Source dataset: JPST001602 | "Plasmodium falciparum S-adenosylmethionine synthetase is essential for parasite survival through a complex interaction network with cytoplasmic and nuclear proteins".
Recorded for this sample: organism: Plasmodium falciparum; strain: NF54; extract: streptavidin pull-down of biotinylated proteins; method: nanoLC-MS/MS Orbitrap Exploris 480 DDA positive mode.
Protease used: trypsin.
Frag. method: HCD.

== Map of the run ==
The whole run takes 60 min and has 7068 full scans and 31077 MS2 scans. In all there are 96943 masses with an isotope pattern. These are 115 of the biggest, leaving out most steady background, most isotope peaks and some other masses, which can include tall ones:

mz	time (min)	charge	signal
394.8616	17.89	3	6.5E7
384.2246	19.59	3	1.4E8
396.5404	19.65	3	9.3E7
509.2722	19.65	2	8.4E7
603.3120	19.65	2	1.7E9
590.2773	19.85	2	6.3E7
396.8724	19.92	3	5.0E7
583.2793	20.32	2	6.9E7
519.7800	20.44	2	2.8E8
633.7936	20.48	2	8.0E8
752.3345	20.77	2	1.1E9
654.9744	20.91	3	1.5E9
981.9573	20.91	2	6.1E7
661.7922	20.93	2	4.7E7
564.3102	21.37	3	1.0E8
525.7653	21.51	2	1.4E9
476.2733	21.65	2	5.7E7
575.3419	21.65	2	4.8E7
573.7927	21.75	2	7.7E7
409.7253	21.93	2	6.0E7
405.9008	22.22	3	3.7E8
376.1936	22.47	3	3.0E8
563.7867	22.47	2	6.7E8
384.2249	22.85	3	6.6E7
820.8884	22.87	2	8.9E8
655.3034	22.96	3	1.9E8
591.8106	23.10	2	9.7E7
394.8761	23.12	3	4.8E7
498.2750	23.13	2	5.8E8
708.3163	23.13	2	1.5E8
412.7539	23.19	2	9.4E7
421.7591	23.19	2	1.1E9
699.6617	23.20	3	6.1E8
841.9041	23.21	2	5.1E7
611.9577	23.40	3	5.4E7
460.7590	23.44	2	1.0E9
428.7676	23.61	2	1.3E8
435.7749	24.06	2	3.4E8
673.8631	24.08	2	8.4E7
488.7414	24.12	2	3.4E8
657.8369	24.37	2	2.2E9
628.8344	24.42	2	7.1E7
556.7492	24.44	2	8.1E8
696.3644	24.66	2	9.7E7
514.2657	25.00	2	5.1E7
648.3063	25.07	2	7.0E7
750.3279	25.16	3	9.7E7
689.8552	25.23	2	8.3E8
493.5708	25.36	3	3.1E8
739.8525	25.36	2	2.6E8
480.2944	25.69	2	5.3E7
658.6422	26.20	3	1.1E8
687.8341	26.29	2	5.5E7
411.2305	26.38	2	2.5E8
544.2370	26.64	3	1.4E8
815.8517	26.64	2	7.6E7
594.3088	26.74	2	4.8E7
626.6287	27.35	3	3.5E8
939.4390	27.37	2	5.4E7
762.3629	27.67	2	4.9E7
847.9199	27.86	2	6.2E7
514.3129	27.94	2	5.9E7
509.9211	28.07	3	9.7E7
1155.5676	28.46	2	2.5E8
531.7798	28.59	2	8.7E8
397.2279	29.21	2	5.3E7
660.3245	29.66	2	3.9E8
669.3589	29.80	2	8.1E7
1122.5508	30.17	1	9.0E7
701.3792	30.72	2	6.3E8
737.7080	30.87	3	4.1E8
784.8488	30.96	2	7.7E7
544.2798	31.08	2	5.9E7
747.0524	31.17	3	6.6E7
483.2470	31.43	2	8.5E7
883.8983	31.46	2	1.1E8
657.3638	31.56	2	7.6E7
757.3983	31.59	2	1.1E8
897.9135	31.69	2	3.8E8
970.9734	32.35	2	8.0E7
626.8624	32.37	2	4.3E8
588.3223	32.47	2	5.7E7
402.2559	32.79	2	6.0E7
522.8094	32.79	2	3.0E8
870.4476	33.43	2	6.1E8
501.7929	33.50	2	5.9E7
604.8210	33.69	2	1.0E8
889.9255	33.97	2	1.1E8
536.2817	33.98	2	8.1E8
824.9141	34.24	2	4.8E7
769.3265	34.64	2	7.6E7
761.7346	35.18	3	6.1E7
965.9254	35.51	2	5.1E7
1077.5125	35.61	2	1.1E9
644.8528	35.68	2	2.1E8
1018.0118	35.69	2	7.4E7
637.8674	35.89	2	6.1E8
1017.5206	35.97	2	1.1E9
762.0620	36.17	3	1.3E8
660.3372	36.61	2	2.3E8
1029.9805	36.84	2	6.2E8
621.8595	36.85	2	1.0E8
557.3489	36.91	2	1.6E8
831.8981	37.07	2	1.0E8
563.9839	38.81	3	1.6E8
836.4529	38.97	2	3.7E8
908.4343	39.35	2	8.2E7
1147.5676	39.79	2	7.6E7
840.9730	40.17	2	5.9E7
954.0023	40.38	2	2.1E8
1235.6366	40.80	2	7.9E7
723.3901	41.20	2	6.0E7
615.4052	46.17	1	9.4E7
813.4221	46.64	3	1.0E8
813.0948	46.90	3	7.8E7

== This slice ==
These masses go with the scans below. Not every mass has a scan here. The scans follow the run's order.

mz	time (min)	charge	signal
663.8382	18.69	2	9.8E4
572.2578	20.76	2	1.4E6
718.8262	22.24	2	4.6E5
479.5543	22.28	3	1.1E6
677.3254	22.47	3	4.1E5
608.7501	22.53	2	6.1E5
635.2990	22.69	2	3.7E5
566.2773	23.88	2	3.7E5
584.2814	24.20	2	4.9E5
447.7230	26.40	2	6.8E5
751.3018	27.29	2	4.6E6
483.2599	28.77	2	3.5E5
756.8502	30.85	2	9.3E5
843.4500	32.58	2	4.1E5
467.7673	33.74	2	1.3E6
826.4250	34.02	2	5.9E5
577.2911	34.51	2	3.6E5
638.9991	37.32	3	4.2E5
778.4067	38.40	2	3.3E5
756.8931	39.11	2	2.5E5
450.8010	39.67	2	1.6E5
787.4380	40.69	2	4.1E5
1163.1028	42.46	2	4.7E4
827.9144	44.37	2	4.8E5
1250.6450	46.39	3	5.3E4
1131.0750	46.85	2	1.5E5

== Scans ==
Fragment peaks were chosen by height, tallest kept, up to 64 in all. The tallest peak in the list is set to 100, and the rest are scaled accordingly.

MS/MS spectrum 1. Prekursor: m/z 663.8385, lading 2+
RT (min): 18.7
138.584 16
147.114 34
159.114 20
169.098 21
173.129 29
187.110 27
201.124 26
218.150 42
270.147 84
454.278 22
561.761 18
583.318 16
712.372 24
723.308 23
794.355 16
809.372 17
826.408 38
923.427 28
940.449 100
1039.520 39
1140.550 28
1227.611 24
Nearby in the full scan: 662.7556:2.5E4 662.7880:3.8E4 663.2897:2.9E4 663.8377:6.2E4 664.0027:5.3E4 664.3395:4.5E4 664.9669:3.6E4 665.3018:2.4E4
Fragment matches:
mz,ion
147.114,y1 +K
218.150,y2 +A
454.278,y4 +HV
583.318,y5 +E
712.372,y6 +E
826.408,y7 +N
940.449,y8 +N
1039.520,y9 +V
1140.550,y10 +T
1227.611,y11 +S
187.110,b2 +VS
201.124,y2-NH3
809.372,y7-NH3
923.427,y8-NH3
169.098,b2-H2O
270.147,b3-H2O
159.114,a2
Ranked matches: {"VSTVNNEEHVAK": 0.99}

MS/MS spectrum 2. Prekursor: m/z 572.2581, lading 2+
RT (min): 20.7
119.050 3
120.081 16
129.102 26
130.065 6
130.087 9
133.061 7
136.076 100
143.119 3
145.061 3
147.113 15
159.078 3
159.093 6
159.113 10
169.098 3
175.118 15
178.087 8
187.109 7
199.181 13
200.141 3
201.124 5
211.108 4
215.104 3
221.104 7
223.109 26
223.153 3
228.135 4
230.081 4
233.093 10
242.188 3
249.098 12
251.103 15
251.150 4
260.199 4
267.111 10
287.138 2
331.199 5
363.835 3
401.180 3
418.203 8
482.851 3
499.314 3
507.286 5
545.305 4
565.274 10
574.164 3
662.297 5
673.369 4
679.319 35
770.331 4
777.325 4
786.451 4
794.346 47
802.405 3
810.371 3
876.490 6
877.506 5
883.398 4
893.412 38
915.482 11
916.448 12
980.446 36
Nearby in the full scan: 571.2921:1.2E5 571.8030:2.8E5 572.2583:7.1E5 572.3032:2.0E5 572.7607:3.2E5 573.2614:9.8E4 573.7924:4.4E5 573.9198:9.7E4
Fragment matches:
mz,ion
175.118,y1 +R
418.203,y3 +NE
565.274,y4 +F
679.319,y5 +N
794.346,y6 +D
893.412,y7 +V
980.446,y8 +S
251.103,b2 +YS
287.138,y2-NH3
401.180,y3-NH3
662.297,y5-NH3
777.325,y6-NH3
233.093,b2-H2O
223.109,a2
159.113,SV-CO internal
169.098,SV-H2O internal
187.109,SV internal
215.104,VD internal
120.081,F immonium
136.076,Y immonium
Ranked matches: {"YSVDNFNER": 0.99}

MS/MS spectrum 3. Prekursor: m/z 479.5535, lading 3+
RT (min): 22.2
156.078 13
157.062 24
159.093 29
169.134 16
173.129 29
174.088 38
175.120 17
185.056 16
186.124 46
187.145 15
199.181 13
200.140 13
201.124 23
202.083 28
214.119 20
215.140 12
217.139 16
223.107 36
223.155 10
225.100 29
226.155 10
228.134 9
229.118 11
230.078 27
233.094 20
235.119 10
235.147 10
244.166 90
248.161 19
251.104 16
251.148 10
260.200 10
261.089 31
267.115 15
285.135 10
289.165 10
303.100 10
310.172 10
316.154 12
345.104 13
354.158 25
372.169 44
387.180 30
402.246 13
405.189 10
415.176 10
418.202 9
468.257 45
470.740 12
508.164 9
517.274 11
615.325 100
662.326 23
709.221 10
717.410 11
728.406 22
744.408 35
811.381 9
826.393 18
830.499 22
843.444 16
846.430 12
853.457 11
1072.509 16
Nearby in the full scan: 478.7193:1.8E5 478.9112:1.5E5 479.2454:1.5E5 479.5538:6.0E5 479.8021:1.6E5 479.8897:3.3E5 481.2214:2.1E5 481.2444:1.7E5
Fragment matches:
mz,ion
244.166,y2 +PK
468.257,y4 +SH
615.325,y5 +F
728.406,y6 +L
843.444,y7 +D
1072.509,y9 +DN
202.083,b2 +NS
226.155,y2-H2O
185.056,b2-NH3
174.088,a2
345.104,DND internal
354.158,FSH-H2O internal
372.169,FSH internal
Ranked matches: {"NSYDNDLFSHPK": 0.99}

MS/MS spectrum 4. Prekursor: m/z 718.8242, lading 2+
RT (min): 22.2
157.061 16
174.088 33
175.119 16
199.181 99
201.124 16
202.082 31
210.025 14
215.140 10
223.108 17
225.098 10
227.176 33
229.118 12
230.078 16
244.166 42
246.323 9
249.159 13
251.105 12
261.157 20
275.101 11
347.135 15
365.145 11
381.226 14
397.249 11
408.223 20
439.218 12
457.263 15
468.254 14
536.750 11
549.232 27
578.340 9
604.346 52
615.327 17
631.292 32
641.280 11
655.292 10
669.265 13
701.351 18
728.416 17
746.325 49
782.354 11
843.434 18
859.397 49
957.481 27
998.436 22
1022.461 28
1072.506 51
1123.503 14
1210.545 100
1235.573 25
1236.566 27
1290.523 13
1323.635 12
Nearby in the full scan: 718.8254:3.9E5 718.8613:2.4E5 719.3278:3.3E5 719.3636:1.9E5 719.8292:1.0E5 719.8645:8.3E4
The same neutral mass as scan 3, in a different charge state and at about the same time. Shared peaks include that scan's b2, y2, y4, y5, y6, y7 and y9.
Fragment matches:
mz,ion
244.166,y2 +PK
381.226,y3 +H
468.254,y4 +S
615.327,y5 +F
728.416,y6 +L
843.434,y7 +D
957.481,y8 +N
1072.506,y9 +D
536.750,y9++
1235.573,y10 +Y
202.082,b2 +NS
365.145,b3 +Y
1290.523,b11
347.135,b3-H2O
174.088,a2
1236.566,y10 isotope
Ranked matches: {"NSYDNDLFSHPK": 0.90}

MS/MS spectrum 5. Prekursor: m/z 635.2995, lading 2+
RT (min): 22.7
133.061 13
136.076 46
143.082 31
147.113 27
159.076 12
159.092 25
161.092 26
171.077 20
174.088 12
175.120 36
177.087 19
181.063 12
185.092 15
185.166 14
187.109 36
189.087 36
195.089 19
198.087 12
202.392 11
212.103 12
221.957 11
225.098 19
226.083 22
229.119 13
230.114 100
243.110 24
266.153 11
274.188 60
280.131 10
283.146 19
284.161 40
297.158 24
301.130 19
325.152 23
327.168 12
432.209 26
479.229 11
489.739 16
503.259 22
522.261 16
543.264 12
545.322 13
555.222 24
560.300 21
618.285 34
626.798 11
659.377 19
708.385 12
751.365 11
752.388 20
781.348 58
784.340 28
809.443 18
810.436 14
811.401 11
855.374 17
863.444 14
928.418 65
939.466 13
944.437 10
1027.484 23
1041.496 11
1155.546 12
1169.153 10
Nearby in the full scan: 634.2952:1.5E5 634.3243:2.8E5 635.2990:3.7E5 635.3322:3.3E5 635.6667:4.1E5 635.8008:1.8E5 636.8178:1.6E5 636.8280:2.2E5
Fragment matches:
mz,ion
175.120,y1 +R
274.188,y2 +V
503.259,y4 +ND
618.285,y5 +D
781.348,y6 +Y
928.418,y7 +F
1027.484,y8 +V
243.110,b2 +QN
301.130,y5-NH3++
225.098,b2-H2O
226.083,b2-NH3
325.152,b3-NH3
136.076,Y immonium
Ranked matches: {"QNVFYDNDVR": 0.99}

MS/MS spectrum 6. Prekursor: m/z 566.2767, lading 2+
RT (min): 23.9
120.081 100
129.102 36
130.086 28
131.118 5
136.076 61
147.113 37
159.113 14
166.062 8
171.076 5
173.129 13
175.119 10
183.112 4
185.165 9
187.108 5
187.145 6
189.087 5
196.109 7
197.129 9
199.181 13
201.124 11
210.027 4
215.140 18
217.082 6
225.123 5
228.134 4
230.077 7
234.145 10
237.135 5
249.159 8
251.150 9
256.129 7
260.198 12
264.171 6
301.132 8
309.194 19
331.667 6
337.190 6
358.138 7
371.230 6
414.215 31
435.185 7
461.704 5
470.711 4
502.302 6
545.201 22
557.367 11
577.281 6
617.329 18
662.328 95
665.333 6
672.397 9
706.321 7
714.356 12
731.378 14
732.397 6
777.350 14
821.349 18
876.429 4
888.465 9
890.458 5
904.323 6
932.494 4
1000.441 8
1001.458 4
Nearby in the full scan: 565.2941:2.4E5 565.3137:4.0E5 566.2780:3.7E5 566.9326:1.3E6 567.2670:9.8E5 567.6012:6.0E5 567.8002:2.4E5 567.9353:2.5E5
Fragment matches: none
Ranked matches: no reliable match
Some peaks fit a peptide that may have been co-isolated: YIHYEDFNDNQIK (3+), giving y1 147.113, y2 260.198, b3 414.215, y4 502.302, b4 577.281, y5 617.329, b5 706.321, b6 821.349

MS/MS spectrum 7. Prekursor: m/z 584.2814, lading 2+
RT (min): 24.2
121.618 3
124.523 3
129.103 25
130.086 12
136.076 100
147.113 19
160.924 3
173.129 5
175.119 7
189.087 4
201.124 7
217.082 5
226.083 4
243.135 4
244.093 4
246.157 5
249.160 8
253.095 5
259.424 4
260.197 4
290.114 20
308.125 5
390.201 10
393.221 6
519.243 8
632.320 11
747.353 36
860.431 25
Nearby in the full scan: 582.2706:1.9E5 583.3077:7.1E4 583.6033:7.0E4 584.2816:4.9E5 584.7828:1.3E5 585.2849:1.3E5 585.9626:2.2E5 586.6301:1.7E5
Fragment matches:
mz,ion
147.113,y1 +K
390.201,y3 +NE
519.243,y4 +E
632.320,y5 +L
747.353,y6 +D
860.431,y7 +L
308.125,b3 +GSY
129.103,y1-H2O
130.086,y1-NH3
290.114,b3-H2O
226.083,EN-H2O internal
243.135,LE internal
244.093,EN internal
136.076,Y immonium
Ranked matches: {"GSYLDLENEK": 0.99}

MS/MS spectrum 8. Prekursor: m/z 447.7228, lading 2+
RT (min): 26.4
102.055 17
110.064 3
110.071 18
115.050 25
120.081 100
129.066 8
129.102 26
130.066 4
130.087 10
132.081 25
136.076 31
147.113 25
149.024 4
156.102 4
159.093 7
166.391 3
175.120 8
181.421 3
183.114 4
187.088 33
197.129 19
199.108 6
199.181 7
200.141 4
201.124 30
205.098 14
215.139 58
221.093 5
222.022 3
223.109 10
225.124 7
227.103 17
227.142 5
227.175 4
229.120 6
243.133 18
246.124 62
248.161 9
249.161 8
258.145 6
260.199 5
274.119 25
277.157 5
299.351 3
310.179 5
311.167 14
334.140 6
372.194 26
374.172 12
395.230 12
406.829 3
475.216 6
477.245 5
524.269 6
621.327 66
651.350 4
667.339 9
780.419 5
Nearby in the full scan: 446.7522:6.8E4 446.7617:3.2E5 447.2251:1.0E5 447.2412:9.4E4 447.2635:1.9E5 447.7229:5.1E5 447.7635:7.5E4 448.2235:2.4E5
Fragment matches:
mz,ion
147.113,y1 +K
248.161,y2 +T
395.230,y3 +F
524.269,y4 +E
621.327,y5 +P
311.167,y5++
274.119,b2 +SW
129.102,y1-H2O
130.087,y1-NH3
246.124,a2
374.172,PEF internal
102.055,E immonium
120.081,F immonium
159.093,W immonium
Ranked matches: {"SWPEFTK": 0.98}

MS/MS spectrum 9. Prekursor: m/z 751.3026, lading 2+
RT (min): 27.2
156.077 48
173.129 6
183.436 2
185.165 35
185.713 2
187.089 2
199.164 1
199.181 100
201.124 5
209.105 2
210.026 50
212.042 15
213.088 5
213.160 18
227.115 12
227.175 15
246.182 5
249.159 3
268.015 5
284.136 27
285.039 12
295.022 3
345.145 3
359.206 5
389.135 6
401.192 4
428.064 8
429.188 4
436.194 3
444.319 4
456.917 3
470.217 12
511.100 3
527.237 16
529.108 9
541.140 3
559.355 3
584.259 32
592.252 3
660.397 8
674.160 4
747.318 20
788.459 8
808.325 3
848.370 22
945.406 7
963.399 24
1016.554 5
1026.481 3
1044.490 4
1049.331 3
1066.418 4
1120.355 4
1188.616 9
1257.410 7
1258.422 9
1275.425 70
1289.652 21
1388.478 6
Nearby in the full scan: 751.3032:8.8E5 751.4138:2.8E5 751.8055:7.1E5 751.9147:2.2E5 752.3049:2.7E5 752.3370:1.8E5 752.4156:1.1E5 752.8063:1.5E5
Fragment matches: none
Ranked matches: none found

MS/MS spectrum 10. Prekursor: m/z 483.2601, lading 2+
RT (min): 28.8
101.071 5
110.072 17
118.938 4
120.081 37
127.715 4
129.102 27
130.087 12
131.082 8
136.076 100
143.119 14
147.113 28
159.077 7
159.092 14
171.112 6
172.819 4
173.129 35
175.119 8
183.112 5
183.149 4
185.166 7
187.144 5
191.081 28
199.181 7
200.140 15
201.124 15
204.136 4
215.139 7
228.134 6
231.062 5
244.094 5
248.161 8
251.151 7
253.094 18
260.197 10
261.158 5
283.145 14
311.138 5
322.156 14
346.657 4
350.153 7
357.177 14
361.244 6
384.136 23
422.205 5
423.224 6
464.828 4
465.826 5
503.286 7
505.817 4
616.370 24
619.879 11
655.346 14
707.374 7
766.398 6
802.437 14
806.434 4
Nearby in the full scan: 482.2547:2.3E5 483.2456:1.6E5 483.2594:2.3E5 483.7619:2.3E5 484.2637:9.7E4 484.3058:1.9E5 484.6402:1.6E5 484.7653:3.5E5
Fragment matches:
mz,ion
147.113,y1 +K
260.197,y2 +I
503.286,y4 +NE
616.370,y5 +I
802.437,y6 +W
350.153,b2 +YW
129.102,y1-H2O
130.087,y1-NH3
322.156,a2
357.177,INE internal
136.076,Y immonium
159.092,W immonium
Ranked matches: {"YWINEIK": 0.95}

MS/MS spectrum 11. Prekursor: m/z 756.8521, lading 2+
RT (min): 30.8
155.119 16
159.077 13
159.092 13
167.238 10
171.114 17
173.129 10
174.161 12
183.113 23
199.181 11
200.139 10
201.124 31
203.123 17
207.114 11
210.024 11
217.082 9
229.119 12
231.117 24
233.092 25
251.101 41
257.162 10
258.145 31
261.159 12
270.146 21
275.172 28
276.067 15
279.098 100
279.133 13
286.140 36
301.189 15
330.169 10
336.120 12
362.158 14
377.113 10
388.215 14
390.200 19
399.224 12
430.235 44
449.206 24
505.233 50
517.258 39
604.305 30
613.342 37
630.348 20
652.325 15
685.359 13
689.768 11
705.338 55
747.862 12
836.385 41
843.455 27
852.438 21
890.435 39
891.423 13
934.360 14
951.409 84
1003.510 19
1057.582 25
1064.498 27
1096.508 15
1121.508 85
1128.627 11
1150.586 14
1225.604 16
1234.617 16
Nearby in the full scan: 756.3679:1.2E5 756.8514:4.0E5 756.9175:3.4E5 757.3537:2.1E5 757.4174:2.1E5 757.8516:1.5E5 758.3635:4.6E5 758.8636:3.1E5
Fragment matches:
mz,ion
275.172,y2 +QK
390.200,y3 +D
505.233,y4 +D
604.305,y5 +V
705.338,y6 +T
836.385,y7 +M
951.409,y8 +D
1064.498,y9 +L
1121.508,y10 +G
1234.617,y11 +L
279.098,b2 +YD
449.206,b4 +LG
257.162,y2-H2O
258.145,y2-NH3
251.101,a2
171.114,LG internal
173.129,TV-CO internal
183.113,TV-H2O internal
201.124,TV internal
229.119,DL internal
286.140,DLG internal
399.224,DLGL internal
Ranked matches: {"YDLGLDMTVDDQK": 0.99}

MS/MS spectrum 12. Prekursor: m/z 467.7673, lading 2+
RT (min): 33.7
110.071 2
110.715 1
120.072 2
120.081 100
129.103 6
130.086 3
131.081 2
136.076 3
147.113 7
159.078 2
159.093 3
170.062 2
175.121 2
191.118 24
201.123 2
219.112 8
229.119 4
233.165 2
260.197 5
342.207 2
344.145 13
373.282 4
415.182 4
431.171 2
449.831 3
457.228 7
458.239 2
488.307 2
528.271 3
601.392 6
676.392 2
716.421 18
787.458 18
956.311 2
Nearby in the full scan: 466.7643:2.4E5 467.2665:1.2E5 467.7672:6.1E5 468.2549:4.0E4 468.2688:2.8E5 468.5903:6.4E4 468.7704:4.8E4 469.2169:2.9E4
Fragment matches:
mz,ion
147.113,y1 +K
260.197,y2 +L
373.282,y3 +L
488.307,y4 +D
601.392,y5 +L
716.421,y6 +D
787.458,y7 +A
219.112,b2 +FA
129.103,y1-H2O
130.086,y1-NH3
191.118,a2
201.123,DL-CO internal
229.119,DL internal
344.145,DLD internal
415.182,ADLD internal
457.228,DLDL internal
120.081,F immonium
Ranked matches: {"FADLDLLK": 0.99}

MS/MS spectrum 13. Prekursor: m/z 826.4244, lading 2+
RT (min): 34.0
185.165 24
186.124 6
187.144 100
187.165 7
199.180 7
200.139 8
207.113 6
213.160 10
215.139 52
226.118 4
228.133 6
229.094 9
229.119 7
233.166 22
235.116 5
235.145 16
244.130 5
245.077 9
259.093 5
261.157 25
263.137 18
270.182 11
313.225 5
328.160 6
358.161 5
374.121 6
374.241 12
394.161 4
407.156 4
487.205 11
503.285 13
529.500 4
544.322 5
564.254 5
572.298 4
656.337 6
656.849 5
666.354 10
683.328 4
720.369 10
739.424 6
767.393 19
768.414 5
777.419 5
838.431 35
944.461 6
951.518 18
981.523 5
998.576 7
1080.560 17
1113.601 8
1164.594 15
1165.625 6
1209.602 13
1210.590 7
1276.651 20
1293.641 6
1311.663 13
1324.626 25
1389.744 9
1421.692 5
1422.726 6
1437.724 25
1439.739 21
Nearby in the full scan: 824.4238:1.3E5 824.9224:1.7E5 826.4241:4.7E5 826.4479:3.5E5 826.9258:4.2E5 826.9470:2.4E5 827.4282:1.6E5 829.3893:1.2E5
Fragment matches:
mz,ion
261.157,y2 +NK
374.241,y3 +L
503.285,y4 +E
666.354,y5 +Y
767.393,y6 +T
838.431,y7 +A
951.518,y8 +I
1080.560,y9 +E
1209.602,y10 +E
1324.626,y11 +D
1437.724,y12 +L
215.139,b2 +TL
572.298,b5 +LDE
244.130,y2-NH3
683.328,b6-H2O
187.144,a2
200.139,LN-CO internal
228.133,LN internal
229.119,LD internal
245.077,DE internal
259.093,EE internal
358.161,LDE internal
374.121,DEE internal
394.161,TYE internal
487.205,LDEE internal
Ranked matches: {"TLLDEEIATYELNK": 0.99}

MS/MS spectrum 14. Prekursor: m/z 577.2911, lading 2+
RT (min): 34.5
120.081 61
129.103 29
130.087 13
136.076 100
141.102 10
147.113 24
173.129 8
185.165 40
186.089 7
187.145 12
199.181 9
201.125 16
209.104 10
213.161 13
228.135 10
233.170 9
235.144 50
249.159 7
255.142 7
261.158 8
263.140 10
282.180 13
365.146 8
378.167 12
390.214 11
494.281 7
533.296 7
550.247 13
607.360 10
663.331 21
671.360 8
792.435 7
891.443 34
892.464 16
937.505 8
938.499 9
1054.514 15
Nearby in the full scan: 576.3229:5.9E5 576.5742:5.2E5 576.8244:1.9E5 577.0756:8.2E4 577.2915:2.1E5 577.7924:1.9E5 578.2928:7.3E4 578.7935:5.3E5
Fragment matches:
mz,ion
147.113,y1 +K
390.214,y3 +GW
550.247,y4 +C[Carbamidomethyl]
663.331,y5 +L
891.443,y7 +DI
1054.514,y8 +Y
263.140,b2 +VY
378.167,b3 +D
129.103,y1-H2O
130.087,y1-NH3
235.144,a2
136.076,Y immonium
Ranked matches: {"VYDILC[Carbamidomethyl]GWK": 0.99}

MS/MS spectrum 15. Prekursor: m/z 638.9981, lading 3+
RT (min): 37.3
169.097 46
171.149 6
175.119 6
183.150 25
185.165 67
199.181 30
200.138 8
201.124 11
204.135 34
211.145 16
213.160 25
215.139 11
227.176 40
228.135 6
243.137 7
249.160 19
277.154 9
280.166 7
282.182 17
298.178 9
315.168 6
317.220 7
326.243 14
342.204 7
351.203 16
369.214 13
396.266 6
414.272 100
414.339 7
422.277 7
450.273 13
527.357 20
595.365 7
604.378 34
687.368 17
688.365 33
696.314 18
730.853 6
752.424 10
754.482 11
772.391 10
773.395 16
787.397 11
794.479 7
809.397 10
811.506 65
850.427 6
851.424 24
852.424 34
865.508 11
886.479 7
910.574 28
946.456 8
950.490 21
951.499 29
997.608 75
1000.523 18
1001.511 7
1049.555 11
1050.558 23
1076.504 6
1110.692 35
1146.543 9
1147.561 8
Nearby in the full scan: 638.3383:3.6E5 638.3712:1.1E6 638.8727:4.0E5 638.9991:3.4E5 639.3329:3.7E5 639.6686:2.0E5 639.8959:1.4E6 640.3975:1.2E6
Fragment matches:
mz,ion
696.314,y5
809.397,y6 +I
946.456,y7 +H
1146.543,y9 +AE
730.853,y12++ +NSL
787.397,y13++ +L
213.160,b2 +LV
342.204,b3 +E
752.424,b7-NH3
185.165,a2
Ranked matches: {"LVELNSLAEHIFC[Carbamidomethyl]QNK": 0.90}
Further peaks fit a co-eluting peptide: APLSVGNILPIGK (2+), giving b2 169.097, y2 204.135, b3 282.182, y3 317.220, b4 369.214, y4 414.272, y5 527.357, y7 754.482, y8 811.506, y9 910.574, y10 997.608, y11 1110.692

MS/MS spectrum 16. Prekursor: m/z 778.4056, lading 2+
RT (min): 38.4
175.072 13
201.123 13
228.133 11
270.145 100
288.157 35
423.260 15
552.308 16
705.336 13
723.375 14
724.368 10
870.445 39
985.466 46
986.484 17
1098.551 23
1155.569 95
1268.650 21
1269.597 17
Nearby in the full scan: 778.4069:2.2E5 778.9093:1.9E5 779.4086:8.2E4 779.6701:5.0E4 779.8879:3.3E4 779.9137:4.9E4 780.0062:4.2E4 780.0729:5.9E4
Fragment matches:
mz,ion
423.260,y3 +YIK
552.308,y4 +E
723.375,y6 +GN
870.445,y7 +F
985.466,y8 +D
1098.551,y9 +I
1155.569,y10 +G
1268.650,y11 +L
175.072,b2 +SS
288.157,b3 +L
270.145,b3-H2O
986.484,b10-H2O
201.123,SL internal
Ranked matches: {"SSLLGIDFGNEYIK": 0.99}

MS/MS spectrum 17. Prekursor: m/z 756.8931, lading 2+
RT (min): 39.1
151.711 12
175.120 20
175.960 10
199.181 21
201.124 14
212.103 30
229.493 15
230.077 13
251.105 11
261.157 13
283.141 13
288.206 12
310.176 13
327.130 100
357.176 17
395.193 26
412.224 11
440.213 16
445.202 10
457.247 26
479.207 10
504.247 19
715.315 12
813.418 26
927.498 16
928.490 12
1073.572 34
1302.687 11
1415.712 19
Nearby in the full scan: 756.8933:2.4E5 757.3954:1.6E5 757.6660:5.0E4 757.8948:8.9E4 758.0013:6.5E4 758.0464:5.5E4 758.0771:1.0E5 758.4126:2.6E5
Fragment matches:
mz,ion
310.176,y2 +YK
457.247,y3 +F
813.418,y6 +NEI
1073.572,y8 +FI
1415.712,y11 +NDI
212.103,b2 +PN
327.130,b3 +D
440.213,b4 +I
230.077,ND internal
357.176,INE internal
504.247,FINE internal
Ranked matches: {"PNDIFINEIFYK": 0.99}

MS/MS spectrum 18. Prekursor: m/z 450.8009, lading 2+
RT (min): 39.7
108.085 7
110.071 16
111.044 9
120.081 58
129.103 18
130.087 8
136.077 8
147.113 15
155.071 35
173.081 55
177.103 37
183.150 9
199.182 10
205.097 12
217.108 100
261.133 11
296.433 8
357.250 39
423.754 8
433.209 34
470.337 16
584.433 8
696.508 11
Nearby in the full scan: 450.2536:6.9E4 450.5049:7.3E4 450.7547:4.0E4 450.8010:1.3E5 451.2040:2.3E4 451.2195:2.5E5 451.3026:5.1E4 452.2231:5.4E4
Fragment matches:
mz,ion
147.113,y1 +K
357.250,y3 +PL
470.337,y4 +I
696.508,y6 +LI
205.097,b2 +GF
129.103,y1-H2O
130.087,y1-NH3
177.103,a2
120.081,F immonium
Ranked matches: {"GFLIIPLK": 0.98}

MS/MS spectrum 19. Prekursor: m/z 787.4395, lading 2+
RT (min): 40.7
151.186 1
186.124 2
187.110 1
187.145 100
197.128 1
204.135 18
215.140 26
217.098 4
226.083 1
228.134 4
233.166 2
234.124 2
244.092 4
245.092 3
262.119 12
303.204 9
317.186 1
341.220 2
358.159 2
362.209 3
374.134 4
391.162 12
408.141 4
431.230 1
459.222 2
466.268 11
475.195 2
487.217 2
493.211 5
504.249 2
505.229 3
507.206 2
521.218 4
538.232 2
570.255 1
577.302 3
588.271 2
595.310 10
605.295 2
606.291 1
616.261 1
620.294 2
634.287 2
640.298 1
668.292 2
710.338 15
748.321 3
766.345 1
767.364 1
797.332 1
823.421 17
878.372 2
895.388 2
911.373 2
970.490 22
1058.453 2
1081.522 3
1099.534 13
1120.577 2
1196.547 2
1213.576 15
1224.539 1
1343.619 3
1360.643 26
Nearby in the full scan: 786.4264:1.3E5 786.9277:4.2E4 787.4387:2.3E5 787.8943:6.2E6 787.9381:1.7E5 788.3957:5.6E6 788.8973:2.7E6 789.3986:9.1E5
Fragment matches:
mz,ion
204.135,y2 +GK
1120.577,y10
228.134,b2 +LN
341.220,b3 +L
186.124,y2-H2O
187.110,y2-NH3
Ranked matches: {"LNLINTLC[Carbamidomethyl]LVSEGK": 0.90}
Further peaks fit a co-eluting peptide: TIFNEFLDEYVGK (2+), giving b2 215.140, y3 303.204, b3 362.209, y4 466.268, y5 595.310, b5 605.295, y6 710.338, y7 823.421, y8 970.490, y9 1099.534, y10 1213.576, y11 1360.643

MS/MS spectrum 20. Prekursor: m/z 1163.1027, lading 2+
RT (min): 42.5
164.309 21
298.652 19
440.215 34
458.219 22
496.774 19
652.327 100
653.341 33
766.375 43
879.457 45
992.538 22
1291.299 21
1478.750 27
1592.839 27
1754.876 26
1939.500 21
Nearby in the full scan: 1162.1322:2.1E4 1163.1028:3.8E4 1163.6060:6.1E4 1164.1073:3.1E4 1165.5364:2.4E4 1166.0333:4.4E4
Fragment matches:
mz,ion
652.327,y6
766.375,y7 +N
879.457,y8 +L
992.538,y9 +L
1478.750,y13
1754.876,y15 +YI
Ranked matches: {"ISIEGAYIEDELLLNPSSFSK": 0.90}

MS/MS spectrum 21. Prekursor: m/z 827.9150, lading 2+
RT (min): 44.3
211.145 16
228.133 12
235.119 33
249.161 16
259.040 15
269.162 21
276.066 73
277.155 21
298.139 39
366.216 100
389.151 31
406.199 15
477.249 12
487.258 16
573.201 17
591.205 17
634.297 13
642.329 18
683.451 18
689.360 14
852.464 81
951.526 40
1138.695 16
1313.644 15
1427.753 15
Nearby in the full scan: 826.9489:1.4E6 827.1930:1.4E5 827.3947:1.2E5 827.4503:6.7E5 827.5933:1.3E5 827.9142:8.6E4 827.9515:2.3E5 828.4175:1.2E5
Fragment matches:
mz,ion
269.162,y2 +HI
366.216,y3 +P
642.329,y5 +FE
852.464,y7 +PI
951.526,y8 +V
276.066,b2 +DC[Carbamidomethyl]
389.151,b3 +I
591.205,b5 +DS
477.249,y4-H2O
573.201,b5-H2O
211.145,PI internal
235.119,PH internal
487.258,PIFE internal
Ranked matches: {"DC[Carbamidomethyl]IDSIVPIFEPHI": 0.99}

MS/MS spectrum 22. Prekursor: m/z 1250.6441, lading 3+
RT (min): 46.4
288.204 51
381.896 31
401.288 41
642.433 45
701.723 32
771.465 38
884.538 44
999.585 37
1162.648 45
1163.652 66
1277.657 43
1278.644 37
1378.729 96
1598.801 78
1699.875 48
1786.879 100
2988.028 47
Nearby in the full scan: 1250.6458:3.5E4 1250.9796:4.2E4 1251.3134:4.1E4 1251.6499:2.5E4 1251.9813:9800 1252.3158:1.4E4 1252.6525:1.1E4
Fragment matches:
mz,ion
288.204,y2 +LR
401.288,y3 +I
642.433,y5 +QI
771.465,y6 +E
999.585,y8 +DL
1162.648,y9 +Y
1277.657,y10 +D
1378.729,y11 +T
1598.801,y13 +GY
1699.875,y14 +T
1786.879,y15 +S
Ranked matches: {"YSIGIANPISLNVNSYGTVSTGYTDYDLEQIILR": 0.90}

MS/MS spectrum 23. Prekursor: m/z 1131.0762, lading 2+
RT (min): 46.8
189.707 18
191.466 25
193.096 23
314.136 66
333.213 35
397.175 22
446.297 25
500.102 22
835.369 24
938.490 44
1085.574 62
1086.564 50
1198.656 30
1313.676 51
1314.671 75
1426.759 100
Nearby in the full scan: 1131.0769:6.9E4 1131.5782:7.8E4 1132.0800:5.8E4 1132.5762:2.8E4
Fragment matches:
mz,ion
333.213,y3 +SVK
446.297,y4 +I
938.490,y8
1085.574,y9 +F
1198.656,y10 +I
1313.676,y11 +D
1426.759,y12 +L
835.369,b8
193.096,a2
314.136,PTD internal
1314.671,y11 isotope
Ranked matches: {"GYSPTDTLLDIFTNNYISVK": 0.90}

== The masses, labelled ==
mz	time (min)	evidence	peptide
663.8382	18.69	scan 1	VSTVNNEEHVAK
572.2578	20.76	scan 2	YSVDNFNER
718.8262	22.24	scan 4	NSYDNDLFSHPK
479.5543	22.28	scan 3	NSYDNDLFSHPK
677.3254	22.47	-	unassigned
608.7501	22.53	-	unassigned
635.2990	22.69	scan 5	QNVFYDNDVR
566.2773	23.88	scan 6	unassigned
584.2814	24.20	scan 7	GSYLDLENEK
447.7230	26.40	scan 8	SWPEFTK
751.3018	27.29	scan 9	unassigned
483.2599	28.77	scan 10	YWINEIK
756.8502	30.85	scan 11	YDLGLDMTVDDQK
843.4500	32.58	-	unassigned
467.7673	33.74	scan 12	FADLDLLK
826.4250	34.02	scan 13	TLLDEEIATYELNK
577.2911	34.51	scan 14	VYDILC[Carbamidomethyl]GWK
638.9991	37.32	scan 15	LVELNSLAEHIFC[Carbamidomethyl]QNK
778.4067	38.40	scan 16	SSLLGIDFGNEYIK
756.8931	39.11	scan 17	PNDIFINEIFYK
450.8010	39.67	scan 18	GFLIIPLK
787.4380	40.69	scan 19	LNLINTLC[Carbamidomethyl]LVSEGK
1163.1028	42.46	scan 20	ISIEGAYIEDELLLNPSSFSK
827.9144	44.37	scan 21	DC[Carbamidomethyl]IDSIVPIFEPHI
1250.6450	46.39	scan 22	YSIGIANPISLNVNSYGTVSTGYTDYDLEQIILR
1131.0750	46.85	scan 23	GYSPTDTLLDIFTNNYISVK